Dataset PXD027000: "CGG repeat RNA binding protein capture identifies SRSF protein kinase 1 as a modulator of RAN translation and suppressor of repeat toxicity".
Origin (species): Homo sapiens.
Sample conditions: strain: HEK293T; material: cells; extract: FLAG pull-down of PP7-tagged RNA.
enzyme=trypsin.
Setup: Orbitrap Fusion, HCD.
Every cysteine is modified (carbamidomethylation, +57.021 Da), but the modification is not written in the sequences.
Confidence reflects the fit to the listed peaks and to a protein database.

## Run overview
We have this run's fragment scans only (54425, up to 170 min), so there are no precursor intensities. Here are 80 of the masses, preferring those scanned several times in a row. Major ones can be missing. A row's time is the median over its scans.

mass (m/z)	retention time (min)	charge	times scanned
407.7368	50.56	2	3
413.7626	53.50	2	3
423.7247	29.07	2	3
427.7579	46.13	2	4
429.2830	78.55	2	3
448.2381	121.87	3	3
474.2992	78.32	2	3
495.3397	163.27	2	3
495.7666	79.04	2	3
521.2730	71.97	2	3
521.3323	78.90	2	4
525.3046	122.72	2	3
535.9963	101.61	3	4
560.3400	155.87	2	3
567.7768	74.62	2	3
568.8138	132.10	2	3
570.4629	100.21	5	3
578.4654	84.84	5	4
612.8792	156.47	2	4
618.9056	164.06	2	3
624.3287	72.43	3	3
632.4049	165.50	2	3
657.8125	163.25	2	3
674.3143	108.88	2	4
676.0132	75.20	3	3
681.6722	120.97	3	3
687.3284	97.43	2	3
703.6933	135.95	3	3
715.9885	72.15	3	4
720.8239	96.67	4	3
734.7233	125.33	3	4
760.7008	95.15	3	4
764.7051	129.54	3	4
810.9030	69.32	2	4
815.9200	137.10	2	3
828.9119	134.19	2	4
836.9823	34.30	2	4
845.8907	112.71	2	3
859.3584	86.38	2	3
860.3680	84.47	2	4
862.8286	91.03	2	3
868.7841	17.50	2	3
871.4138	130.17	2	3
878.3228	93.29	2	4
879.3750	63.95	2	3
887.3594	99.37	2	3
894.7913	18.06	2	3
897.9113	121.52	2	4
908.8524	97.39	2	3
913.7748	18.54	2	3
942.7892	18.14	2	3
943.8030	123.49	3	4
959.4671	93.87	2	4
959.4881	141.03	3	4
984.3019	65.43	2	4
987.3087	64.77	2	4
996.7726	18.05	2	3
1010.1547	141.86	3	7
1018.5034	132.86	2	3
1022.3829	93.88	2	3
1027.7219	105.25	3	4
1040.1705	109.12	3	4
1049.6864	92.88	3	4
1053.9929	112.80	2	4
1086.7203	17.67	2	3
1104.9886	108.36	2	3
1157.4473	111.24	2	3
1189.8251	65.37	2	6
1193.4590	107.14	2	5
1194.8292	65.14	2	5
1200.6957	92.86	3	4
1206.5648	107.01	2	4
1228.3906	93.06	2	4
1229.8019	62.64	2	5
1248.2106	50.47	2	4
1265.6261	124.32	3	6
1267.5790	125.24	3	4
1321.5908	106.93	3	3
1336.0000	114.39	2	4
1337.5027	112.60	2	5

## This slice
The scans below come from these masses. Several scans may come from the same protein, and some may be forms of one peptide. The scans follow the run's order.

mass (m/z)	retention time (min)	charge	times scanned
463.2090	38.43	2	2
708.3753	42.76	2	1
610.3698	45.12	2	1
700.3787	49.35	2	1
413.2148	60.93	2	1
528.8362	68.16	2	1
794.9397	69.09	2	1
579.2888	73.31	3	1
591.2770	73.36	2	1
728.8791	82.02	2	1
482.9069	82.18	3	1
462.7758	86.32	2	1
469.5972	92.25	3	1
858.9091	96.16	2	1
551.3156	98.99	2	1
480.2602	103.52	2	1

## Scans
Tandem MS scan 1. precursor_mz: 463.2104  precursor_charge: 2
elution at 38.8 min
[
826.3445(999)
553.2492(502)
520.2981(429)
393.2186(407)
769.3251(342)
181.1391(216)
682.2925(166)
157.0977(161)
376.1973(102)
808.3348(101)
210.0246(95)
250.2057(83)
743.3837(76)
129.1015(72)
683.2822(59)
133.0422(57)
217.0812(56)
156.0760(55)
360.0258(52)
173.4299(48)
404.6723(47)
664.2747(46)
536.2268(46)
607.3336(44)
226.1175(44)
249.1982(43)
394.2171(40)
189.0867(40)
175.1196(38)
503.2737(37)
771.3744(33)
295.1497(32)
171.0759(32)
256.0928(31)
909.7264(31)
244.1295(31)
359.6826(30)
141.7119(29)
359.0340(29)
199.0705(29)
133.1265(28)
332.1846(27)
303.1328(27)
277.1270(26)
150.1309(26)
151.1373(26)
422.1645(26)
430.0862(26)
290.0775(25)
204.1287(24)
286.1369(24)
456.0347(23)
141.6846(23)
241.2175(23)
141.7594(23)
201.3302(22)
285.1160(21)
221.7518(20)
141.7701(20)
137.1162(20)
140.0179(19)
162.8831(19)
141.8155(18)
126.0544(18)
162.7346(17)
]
Peak assignments:
- 129.1015: a2
- 133.0422: imm C(cam)
- 157.0977: b2
- 181.1391: y1
- 189.0867: int. SE-28
- 199.0705: int. SE-18
- 217.0812: int. SE
- 226.1175: b3-18
- 244.1295: b3
- 277.1270: y4(2+)
- 393.2186: y3
- 404.6723: y7-18(2+)
- 536.2268: y4-17
- 553.2492: y4
- 682.2925: y5
- 769.3251: y6
- 808.3348: y7-18
- 826.3445: y7
Sequence: VGSECPDR[Label:13C(6)] [0.99]
From: a variant or close relative of Polyadenylate-binding protein 4 (PABPC4, Q13310)

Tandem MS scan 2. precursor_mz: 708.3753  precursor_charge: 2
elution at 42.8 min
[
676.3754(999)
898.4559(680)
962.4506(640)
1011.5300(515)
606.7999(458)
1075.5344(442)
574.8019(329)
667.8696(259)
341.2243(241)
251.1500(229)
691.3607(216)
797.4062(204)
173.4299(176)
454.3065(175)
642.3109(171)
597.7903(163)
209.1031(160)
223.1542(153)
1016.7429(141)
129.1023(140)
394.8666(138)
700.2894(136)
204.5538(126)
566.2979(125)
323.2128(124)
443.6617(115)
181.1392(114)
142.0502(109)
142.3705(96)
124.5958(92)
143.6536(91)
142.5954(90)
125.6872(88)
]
Peak assignments:
- 181.1392: y1
- 323.2128: b3-18
- 341.2243: b3
- 454.3065: b4
- 574.8019: y9-64(2+)
- 597.7903: y9-18(2+)
- 606.7999: y9(2+)
- 642.3109: y10(2+)
- 676.3754: prec-64(2+)
- 797.4062: y6-64
- 898.4559: y7-64
- 962.4506: y7
- 1011.5300: y8-64
- 1075.5344: y8
Sequence: K[Label:2H(4)]AHLTNQYM[Oxidation]QR[Label:13C(6)] [0.99]
From: Polyadenylate-binding protein 4 (PABPC4, Q13310)

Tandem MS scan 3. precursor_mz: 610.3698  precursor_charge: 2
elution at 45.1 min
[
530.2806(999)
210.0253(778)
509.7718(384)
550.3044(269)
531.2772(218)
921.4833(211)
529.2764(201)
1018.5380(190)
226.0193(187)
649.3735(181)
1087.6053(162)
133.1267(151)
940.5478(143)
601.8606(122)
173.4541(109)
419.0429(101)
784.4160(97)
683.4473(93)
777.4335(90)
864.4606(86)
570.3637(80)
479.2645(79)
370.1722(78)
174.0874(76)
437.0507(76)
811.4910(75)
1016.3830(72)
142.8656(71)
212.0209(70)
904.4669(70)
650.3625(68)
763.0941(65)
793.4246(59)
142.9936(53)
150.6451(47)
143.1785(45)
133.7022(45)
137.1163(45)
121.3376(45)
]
Peak assignments:
- 570.3637: y4
- 601.8606: prec-17(2+)
- 683.4473: y5
- 811.4910: y6
- 940.5478: y7
- 1087.6053: y8
Sequence: K[Label:2H(4)]FEQLK[Label:2H(4)]QER[Label:13C(6)] [0.90]
From: Polyadenylate-binding protein 4 (PABPC4, Q13310)

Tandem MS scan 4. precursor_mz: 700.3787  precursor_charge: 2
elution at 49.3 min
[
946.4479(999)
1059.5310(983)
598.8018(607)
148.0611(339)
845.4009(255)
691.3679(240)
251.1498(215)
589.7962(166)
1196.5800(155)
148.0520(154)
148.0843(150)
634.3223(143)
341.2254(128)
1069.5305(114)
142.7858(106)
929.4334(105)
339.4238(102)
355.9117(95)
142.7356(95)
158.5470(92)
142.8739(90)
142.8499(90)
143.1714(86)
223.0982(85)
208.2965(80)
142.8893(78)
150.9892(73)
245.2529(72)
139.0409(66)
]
Relative to scan 2, this peptide measures about 15.99 Da lighter. Recurring here: that scan's b3. Shifted by that mass, divided by the ion's charge: scan 2's y7 to 946.4479, y8 to 1059.5310, y9(2+) to 598.8018, y10(2+) to 634.3223.
Peak assignments:
- 251.1498: int. HL
- 341.2254: b3
- 589.7962: y9-18(2+)
- 598.8018: y9(2+)
- 634.3223: y10(2+)
- 691.3679: prec-18(2+)
- 845.4009: y6
- 929.4334: y7-17
- 946.4479: y7
- 1059.5310: y8
- 1196.5800: y9
Sequence: K[Label:2H(4)]AHLTNQYMQR[Label:13C(6)] [0.99]
From: Polyadenylate-binding protein 4 (PABPC4, Q13310)

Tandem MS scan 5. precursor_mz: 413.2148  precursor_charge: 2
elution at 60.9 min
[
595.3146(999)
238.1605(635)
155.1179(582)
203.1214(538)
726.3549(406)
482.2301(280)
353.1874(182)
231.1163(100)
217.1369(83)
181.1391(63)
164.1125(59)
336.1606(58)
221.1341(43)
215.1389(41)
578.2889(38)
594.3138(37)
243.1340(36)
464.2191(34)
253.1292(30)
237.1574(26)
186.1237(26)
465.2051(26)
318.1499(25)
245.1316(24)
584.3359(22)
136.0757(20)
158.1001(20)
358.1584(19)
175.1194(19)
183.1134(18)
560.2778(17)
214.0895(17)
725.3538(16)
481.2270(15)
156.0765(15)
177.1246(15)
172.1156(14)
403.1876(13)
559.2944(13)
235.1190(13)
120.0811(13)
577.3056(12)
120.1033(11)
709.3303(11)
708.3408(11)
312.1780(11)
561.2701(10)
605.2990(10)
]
Peak assignments:
- 164.1125: y1-17
- 181.1391: y1
- 203.1214: a2
- 215.1389: int. LE-28
- 217.1369: int. ML-28
- 221.1341: y2-17
- 231.1163: b2
- 238.1605: y2
- 243.1340: int. LE
- 245.1316: int. ML
- 336.1606: y3-17
- 353.1874: y3
- 358.1584: int. LED
- 464.2191: y4-18
- 465.2051: y4-17
- 482.2301: y4
- 577.3056: y5-18
- 578.2889: y5-17
- 595.3146: y5
- 708.3408: y6-18
- 709.3303: y6-17
- 726.3549: y6
Sequence: VMLEDGR[Label:13C(6)] [0.99]
From: Polyadenylate-binding protein 4 (PABPC4, Q13310)

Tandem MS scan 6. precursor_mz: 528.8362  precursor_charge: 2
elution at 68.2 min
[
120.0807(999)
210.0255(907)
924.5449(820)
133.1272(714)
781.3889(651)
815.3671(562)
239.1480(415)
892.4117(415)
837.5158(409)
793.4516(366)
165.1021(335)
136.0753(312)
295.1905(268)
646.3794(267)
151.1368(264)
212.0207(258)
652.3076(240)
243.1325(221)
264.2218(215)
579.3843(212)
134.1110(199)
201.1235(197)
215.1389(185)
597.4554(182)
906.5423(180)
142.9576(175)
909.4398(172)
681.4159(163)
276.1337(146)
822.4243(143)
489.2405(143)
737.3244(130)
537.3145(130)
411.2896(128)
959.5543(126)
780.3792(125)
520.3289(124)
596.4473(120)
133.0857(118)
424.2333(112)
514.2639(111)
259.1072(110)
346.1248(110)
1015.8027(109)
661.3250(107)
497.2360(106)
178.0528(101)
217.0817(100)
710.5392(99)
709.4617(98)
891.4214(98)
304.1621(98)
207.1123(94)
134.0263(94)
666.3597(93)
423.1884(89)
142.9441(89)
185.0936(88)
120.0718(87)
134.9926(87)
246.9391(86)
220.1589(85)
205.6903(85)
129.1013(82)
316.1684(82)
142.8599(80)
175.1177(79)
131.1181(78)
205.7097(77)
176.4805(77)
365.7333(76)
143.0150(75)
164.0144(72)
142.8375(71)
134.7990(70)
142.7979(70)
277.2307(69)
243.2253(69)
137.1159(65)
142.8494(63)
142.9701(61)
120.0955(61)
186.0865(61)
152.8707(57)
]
Peak assignments:
- 120.0807: imm F
- 133.1272: y1-18
- 134.1110: y1-17
- 151.1368: y1
- 220.1589: b2
- 264.2218: y2
- 411.2896: y3
- 520.3289: prec-17(2+)
- 646.3794: b7
- 681.4159: y6
- 793.4516: b8
- 837.5158: y8
- 906.5423: b9
- 924.5449: y9
Sequence: K[Label:2H(4)]SGVGNVFIK[Label:2H(4)] [0.99]
From: Polyadenylate-binding protein 4 (PABPC4, Q13310) (or a close relative)

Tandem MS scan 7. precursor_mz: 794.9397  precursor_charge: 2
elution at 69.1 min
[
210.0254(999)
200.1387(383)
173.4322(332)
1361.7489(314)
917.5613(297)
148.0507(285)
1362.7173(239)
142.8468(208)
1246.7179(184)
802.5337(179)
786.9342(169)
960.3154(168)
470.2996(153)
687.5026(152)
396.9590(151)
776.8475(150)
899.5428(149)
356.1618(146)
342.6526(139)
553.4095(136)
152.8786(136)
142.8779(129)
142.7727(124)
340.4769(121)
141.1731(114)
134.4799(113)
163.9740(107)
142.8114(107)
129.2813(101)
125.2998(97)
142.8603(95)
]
Peak assignments:
- 200.1387: a2
- 687.5026: y5
- 802.5337: y6
- 899.5428: y7-18
- 917.5613: y7
- 1246.7179: y10
- 1361.7489: y11
Sequence: NLDDTIDDEK[Label:2H(4)]LR[Label:13C(6)]K[Label:2H(4)] [0.90]
From: Polyadenylate-binding protein 4 (PABPC4, Q13310)

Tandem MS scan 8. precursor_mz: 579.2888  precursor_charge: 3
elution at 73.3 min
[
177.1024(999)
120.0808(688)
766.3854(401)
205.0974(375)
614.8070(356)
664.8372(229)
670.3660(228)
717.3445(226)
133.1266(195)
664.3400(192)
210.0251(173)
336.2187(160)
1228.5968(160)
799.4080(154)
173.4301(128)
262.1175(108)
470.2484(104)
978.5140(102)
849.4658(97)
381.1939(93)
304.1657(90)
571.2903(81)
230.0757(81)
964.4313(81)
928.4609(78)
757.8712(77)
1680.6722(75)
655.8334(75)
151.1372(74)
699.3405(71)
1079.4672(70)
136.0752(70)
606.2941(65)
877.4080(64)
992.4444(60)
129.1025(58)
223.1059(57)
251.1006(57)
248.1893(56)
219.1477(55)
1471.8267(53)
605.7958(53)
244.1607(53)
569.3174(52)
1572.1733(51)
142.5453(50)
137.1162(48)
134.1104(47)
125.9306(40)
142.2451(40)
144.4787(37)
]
Peak assignments:
- 120.0808: imm F
- 133.1266: y1-18
- 134.1104: y1-17
- 136.0752: imm Y
- 151.1372: y1
- 177.1024: a2
- 205.0974: b2
- 223.1059: int. SY-28
- 251.1006: int. SY
- 262.1175: b3
- 304.1657: int. GFV
- 336.2187: y3
- 571.2903: y9(2+)
- 605.7958: y10-18(2+)
- 606.2941: y10-17(2+)
- 614.8070: y10(2+)
- 655.8334: y11-17(2+)
- 664.3400: y11(2+)
- 664.8372: y11(2+) 13C
- 699.3405: y6-18
- 717.3445: y6
- 757.8712: y13-17(2+)
- 766.3854: y13(2+)
- 849.4658: y7
- 978.5140: y8
- 1228.5968: y10
Sequence: GFGFVSYEK[Label:2H(4)]HEDANK[Label:2H(4)] [0.99]
From: Polyadenylate-binding protein 4 (PABPC4, Q13310)

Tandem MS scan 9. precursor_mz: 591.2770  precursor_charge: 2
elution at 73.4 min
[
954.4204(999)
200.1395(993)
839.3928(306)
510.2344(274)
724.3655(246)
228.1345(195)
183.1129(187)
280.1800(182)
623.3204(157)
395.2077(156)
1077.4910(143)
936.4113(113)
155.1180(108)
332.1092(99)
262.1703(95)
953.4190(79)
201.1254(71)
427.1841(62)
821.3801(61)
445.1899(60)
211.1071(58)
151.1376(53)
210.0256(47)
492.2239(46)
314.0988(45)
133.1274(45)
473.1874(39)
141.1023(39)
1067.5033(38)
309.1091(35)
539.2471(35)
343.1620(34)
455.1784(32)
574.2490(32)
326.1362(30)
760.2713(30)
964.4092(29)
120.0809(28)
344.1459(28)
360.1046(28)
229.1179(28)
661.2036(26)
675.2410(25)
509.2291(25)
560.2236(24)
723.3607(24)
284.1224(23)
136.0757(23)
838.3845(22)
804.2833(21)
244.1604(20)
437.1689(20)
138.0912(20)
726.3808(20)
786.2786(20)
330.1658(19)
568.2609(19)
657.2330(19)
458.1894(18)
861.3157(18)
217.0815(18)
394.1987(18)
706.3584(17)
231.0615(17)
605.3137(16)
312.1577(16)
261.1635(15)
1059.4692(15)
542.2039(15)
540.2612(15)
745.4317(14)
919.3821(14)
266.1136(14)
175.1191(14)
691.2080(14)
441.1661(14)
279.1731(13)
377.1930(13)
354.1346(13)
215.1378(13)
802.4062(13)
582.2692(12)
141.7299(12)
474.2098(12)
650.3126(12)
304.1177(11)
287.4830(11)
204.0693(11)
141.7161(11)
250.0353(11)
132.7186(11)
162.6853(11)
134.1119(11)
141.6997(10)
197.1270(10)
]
Against scan 7, the neutral mass is about 407.33 Da lighter. Shifted by that mass: that scan's y5 to 280.1800 (y2 here), y6 to 395.2077 (y3 here), y7 to 510.2344 (y4 here), y10 to 839.3928 (y7 here), y11 to 954.4204 (y8 here).
Peak assignments:
- 133.1274: y1-18
- 134.1119: y1-17
- 151.1376: y1
- 197.1270: int. TI-18
- 200.1395: a2
- 201.1254: int. LD-28
- 211.1071: b2-17
- 215.1378: int. TI
- 217.0815: int. DT
- 228.1345: b2
- 229.1179: int. LD
- 231.0615: int. DD
- 262.1703: y2-18
- 280.1800: y2
- 312.1577: int. DTI-18
- 314.0988: int. DDT-18
- 326.1362: b3-17
- 330.1658: int. DTI
- 332.1092: int. DDT
- 343.1620: b3
- 344.1459: int. LDD
- 360.1046: int. DDE
- 377.1930: y3-18
- 395.2077: y3
- 441.1661: b4-17
- 445.1899: int. LDDT
- 458.1894: b4
- 473.1874: int. IDDE
- 492.2239: y4-18
- 510.2344: y4
- 542.2039: b5-17
- 582.2692: prec-18(2+)
- 605.3137: y5-18
- 623.3204: y5
- 706.3584: y6-18
- 724.3655: y6
- 821.3801: y7-18
- 839.3928: y7
- 936.4113: y8-18
- 954.4204: y8
- 1067.5033: y9
Sequence: NLDDTIDDEK[Label:2H(4)] [0.99]
From: Polyadenylate-binding protein 4 (PABPC4, Q13310) (or a close relative)

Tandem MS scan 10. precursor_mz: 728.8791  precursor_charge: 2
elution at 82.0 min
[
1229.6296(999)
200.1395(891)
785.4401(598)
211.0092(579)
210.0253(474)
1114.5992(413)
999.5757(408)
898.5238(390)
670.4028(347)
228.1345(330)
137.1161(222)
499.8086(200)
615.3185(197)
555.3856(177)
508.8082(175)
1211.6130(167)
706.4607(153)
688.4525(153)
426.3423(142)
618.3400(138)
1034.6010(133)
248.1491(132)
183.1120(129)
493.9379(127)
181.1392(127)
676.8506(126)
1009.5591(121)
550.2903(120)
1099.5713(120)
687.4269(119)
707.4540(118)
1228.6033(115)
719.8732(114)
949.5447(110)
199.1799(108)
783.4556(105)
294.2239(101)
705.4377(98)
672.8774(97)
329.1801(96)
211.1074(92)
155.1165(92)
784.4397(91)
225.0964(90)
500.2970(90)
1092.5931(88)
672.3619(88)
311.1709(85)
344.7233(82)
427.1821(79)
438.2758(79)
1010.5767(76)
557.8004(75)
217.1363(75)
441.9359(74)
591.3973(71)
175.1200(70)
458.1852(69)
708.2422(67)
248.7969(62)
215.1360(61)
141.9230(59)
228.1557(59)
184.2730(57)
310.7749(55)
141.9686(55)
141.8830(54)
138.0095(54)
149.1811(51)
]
Compared with scan 7, the neutral mass is about 132.12 Da lighter. Moved by the same mass: scan 7's y5 to 555.3856 (y4 here), y6 to 670.4028 (y5 here), y7 to 785.4401 (y6 here), y10 to 1114.5992 (y9 here), y11 to 1229.6296 (y10 here).
Peak assignments:
- 181.1392: y1
- 200.1395: a2
- 211.1074: b2-17
- 228.1345: b2
- 294.2239: y2
- 426.3423: y3
- 458.1852: b4
- 500.2970: y8(2+)
- 555.3856: y4
- 557.8004: y9(2+)
- 615.3185: y10(2+)
- 670.4028: y5
- 719.8732: prec-18(2+)
- 785.4401: y6
- 898.5238: y7
- 999.5757: y8
- 1114.5992: y9
- 1211.6130: y10-18
- 1229.6296: y10
Sequence: NLDDTIDDEK[Label:2H(4)]LR[Label:13C(6)] [0.99]
From: Polyadenylate-binding protein 4 (PABPC4, Q13310) (or a close relative)

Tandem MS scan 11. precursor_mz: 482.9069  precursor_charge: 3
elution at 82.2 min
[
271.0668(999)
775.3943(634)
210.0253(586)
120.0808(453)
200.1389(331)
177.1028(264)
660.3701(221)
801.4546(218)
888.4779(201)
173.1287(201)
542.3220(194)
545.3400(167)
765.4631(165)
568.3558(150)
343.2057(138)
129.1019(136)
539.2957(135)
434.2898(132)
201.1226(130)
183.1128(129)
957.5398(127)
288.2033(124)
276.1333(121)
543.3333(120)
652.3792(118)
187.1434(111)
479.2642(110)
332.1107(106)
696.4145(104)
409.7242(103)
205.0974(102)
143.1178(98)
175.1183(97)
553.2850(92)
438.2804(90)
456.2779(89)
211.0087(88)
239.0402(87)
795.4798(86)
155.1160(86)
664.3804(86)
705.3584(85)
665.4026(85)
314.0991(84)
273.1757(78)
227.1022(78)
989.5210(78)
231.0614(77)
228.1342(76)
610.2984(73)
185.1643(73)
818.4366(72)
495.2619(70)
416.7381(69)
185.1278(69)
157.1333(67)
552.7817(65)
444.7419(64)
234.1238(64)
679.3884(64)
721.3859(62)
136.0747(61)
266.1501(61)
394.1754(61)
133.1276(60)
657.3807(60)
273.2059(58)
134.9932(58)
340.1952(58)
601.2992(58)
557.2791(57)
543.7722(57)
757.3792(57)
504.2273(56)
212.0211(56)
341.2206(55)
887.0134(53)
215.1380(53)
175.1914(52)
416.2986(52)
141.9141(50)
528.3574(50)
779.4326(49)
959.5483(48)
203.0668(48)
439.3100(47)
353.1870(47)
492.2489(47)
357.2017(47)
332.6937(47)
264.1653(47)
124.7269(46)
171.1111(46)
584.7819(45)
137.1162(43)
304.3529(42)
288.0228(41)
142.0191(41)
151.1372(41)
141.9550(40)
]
Against scan 10, the neutral mass is about 10.04 Da lighter. Shared peaks include scan 10's b2. Moved by the same mass: scan 10's y3 to 416.2986, y4 to 545.3400, y5 to 660.3701, y6 to 775.3943, y7 to 888.4779.
Peak assignments:
- 175.1183: y1
- 200.1389: a2
- 228.1342: b2
- 264.1653: y4-18(2+)
- 273.1757: y4(2+)
- 288.2033: y2
- 314.0991: int. DDT-18
- 332.1107: int. DDT
- 416.2986: y3
- 444.7419: y7(2+)
- 495.2619: y8(2+)
- 543.7722: y9-18(2+)
- 545.3400: y4
- 552.7817: y9(2+)
- 610.2984: y10(2+)
- 660.3701: y5
- 757.3792: y6-18
- 775.3943: y6
- 888.4779: y7
- 989.5210: y8
Sequence: NLDDTIDDEKLR [0.99]
From: Polyadenylate-binding protein 4 (PABPC4, Q13310) (or a close relative)

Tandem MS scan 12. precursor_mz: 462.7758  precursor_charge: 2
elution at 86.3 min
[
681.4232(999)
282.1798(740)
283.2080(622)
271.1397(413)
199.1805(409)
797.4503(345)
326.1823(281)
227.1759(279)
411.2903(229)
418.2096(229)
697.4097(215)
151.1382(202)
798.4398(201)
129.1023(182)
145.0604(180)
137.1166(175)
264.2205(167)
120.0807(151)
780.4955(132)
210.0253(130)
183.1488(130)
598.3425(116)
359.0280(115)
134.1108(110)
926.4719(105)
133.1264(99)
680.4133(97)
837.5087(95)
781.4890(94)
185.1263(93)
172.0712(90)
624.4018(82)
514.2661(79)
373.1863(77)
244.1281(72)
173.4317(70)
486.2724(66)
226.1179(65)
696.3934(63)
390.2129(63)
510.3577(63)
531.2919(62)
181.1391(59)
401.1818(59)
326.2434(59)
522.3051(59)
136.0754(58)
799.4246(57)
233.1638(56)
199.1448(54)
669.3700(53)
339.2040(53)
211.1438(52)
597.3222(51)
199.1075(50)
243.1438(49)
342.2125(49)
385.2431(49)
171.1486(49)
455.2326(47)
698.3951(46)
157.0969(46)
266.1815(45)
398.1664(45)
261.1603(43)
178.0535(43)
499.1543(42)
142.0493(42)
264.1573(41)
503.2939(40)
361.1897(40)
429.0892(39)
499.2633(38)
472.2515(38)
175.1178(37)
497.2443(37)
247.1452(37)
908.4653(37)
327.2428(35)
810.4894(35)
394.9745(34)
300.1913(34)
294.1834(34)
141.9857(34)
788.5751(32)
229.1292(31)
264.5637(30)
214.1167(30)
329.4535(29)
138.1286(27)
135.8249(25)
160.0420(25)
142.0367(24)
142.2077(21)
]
Relative to scan 6, the neutral mass is about 132.12 Da lighter. Shared peaks include scan 6's y1, y2, y3, y6 and y8. Shifted by that mass: that scan's b7 to 514.2661 (b6 here).
Peak assignments:
- 120.0807: imm F
- 133.1264: y1-18
- 134.1108: y1-17
- 145.0604: b2
- 151.1382: y1
- 214.1167: int. GVG
- 226.1179: b3-18
- 244.1281: b3
- 264.2205: y2
- 271.1397: int. VGN
- 361.1897: int. NVF
- 398.1664: b5-17
- 411.2903: y3
- 418.2096: int. GNVF
- 510.3577: y4
- 514.2661: b6
- 624.4018: y5
- 681.4232: y6
- 780.4955: y7
- 837.5087: y8
Sequence: SGVGNVFIK[Label:2H(4)] [0.99]
From: Polyadenylate-binding protein 4 (PABPC4, Q13310) (or a close relative)

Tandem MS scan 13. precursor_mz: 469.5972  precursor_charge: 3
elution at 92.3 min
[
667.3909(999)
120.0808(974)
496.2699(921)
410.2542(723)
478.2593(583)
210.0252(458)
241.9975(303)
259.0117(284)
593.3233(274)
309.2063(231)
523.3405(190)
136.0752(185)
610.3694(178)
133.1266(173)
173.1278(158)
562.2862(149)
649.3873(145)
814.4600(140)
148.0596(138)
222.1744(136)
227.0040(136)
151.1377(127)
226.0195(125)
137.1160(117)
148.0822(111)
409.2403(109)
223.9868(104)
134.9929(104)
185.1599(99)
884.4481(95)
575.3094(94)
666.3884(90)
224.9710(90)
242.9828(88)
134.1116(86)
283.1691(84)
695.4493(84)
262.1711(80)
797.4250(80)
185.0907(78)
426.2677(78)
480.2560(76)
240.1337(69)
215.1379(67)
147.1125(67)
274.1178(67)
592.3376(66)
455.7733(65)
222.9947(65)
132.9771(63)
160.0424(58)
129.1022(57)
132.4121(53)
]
Peak assignments:
- 120.0808: imm F
- 133.1266: y1-18
- 134.1116: y1-17
- 151.1377: y1
- 185.0907: int. SP
- 215.1379: int. IT
- 222.1744: y2
- 262.1711: b2
- 309.2063: y3
- 409.2403: b3
- 410.2542: y4
- 478.2593: b4-18
- 496.2699: b4
- 523.3405: y5
- 575.3094: b5-18
- 593.3233: b5
- 610.3694: y6
- 649.3873: y7-18
- 667.3909: y7
- 814.4600: y8
- 884.4481: b8
Sequence: K[Label:2H(4)]EFSPFGSITSAK[Label:2H(4)] [0.99]
From: Polyadenylate-binding protein 4 (PABPC4, Q13310)

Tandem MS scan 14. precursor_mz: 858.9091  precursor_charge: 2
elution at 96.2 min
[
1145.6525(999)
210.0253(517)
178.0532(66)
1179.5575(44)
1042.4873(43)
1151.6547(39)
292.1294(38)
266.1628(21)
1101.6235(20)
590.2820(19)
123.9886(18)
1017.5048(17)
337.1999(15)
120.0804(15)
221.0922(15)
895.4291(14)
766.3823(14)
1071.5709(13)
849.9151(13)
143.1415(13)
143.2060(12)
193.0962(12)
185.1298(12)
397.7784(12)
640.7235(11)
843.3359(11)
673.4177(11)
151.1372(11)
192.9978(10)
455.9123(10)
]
Peak assignments:
- 120.0804: imm F
- 151.1372: y1
- 193.0962: a2
- 221.0922: b2
- 266.1628: y2
- 292.1294: b3
- 337.1999: y3
- 590.2820: y10(2+)
- 766.3823: y7
- 849.9151: prec-18(2+)
- 895.4291: y8
- 1042.4873: y9
- 1179.5575: y10
Sequence: GYAFVHFETQEAADK[Label:2H(4)] [0.90]
From: Polyadenylate-binding protein 4 (PABPC4, Q13310)

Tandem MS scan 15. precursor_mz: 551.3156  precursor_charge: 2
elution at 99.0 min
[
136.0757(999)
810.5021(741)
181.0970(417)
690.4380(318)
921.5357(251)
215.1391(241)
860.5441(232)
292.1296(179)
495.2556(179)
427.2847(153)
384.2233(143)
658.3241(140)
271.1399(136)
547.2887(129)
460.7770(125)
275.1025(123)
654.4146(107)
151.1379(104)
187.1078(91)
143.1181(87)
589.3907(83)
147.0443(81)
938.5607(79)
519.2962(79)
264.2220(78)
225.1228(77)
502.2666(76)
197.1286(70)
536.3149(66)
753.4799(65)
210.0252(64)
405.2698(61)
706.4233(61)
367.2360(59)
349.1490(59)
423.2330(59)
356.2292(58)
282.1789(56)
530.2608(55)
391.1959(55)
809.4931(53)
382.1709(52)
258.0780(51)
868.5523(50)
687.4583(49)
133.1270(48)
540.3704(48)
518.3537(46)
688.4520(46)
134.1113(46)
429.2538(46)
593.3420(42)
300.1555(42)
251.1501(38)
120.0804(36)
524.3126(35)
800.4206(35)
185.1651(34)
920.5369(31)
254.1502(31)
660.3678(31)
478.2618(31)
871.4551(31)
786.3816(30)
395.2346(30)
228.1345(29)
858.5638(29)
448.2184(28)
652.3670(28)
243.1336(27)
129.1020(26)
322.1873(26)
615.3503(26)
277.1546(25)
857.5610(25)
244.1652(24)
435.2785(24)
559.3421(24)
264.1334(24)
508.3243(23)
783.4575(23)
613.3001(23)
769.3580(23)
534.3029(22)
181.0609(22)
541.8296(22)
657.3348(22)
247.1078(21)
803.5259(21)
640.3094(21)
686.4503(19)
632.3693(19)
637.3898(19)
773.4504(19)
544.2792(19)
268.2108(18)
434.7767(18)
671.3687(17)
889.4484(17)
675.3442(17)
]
Peak assignments:
- 133.1270: y1-18
- 134.1113: y1-17
- 136.0757: imm Y
- 151.1379: y1
- 228.1345: int. NL
- 264.1334: a2
- 264.2220: y2
- 271.1399: int. GVN
- 275.1025: b2-17
- 277.1546: int. LY
- 292.1296: b2
- 349.1490: b3
- 384.2233: int. GVNL
- 391.1959: int. NLY
- 427.2847: y3
- 448.2184: b4
- 540.3704: y4
- 637.3898: y5-17
- 654.4146: y5
- 657.3348: b6-18
- 658.3241: b6-17
- 675.3442: b6
- 753.4799: y6
- 810.5021: y7
- 921.5357: y8-17
- 938.5607: y8
Sequence: YQGVNLYIK[Label:2H(4)] [0.99]
From: Polyadenylate-binding protein 4 (PABPC4, Q13310)

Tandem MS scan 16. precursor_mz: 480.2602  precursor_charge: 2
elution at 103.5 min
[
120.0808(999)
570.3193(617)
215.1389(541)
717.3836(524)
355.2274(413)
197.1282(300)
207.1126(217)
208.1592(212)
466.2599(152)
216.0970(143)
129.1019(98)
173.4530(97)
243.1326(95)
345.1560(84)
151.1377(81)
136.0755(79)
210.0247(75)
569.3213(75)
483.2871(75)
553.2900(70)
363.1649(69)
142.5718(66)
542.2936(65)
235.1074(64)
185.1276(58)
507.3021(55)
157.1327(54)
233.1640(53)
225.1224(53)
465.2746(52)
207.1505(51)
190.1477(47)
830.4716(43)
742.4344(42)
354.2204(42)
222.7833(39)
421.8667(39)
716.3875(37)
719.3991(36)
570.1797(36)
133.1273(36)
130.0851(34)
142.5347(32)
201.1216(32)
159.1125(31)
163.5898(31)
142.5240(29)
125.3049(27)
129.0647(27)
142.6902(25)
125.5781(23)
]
Peak assignments:
- 120.0808: imm F
- 133.1273: y1-18
- 151.1377: y1
- 190.1477: y2-18
- 207.1126: int. FS-28
- 208.1592: y2
- 215.1389: a2
- 216.0970: int. SQ
- 225.1224: b2-18
- 235.1074: int. FS
- 243.1326: b2
- 345.1560: int. FSQ-18
- 355.2274: y3
- 363.1649: int. FSQ
- 465.2746: y4-18
- 466.2599: y4-17
- 483.2871: y4
- 553.2900: y5-17
- 570.3193: y5
- 717.3836: y6
- 830.4716: y7
Sequence: ELFSQFGK[Label:2H(4)] [0.99]
From: Polyadenylate-binding protein 4 (PABPC4, Q13310)

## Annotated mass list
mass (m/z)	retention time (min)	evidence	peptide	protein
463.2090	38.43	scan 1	VGSECPDR[Label:13C(6)]	a variant or close relative of PABPC4
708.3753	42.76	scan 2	K[Label:2H(4)]AHLTNQYM[Oxidation]QR[Label:13C(6)]	PABPC4
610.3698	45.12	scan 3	K[Label:2H(4)]FEQLK[Label:2H(4)]QER[Label:13C(6)]	PABPC4
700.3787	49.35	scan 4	K[Label:2H(4)]AHLTNQYMQR[Label:13C(6)]	PABPC4
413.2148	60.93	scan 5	VMLEDGR[Label:13C(6)]	PABPC4
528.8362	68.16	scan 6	K[Label:2H(4)]SGVGNVFIK[Label:2H(4)]	PABPC4 (or a close relative)
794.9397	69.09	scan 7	NLDDTIDDEK[Label:2H(4)]LR[Label:13C(6)]K[Label:2H(4)]	PABPC4
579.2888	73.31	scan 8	GFGFVSYEK[Label:2H(4)]HEDANK[Label:2H(4)]	PABPC4
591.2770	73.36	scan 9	NLDDTIDDEK[Label:2H(4)]	PABPC4 (or a close relative)
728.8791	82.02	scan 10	NLDDTIDDEK[Label:2H(4)]LR[Label:13C(6)]	PABPC4 (or a close relative)
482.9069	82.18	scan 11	NLDDTIDDEKLR	PABPC4 (or a close relative)
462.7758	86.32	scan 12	SGVGNVFIK[Label:2H(4)]	PABPC4 (or a close relative)
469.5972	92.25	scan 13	K[Label:2H(4)]EFSPFGSITSAK[Label:2H(4)]	PABPC4
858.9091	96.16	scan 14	GYAFVHFETQEAADK[Label:2H(4)]	PABPC4
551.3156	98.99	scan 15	YQGVNLYIK[Label:2H(4)]	PABPC4
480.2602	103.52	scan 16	ELFSQFGK[Label:2H(4)]	PABPC4

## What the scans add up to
- Scans 1, 2, 3, 4, 5, 6, 7, 8, 9, 10, 11, 12, 13, 14, 15 and 16: 14 peptides of Polyadenylate-binding protein 4 (PABPC4, Q13310) or of its close relatives.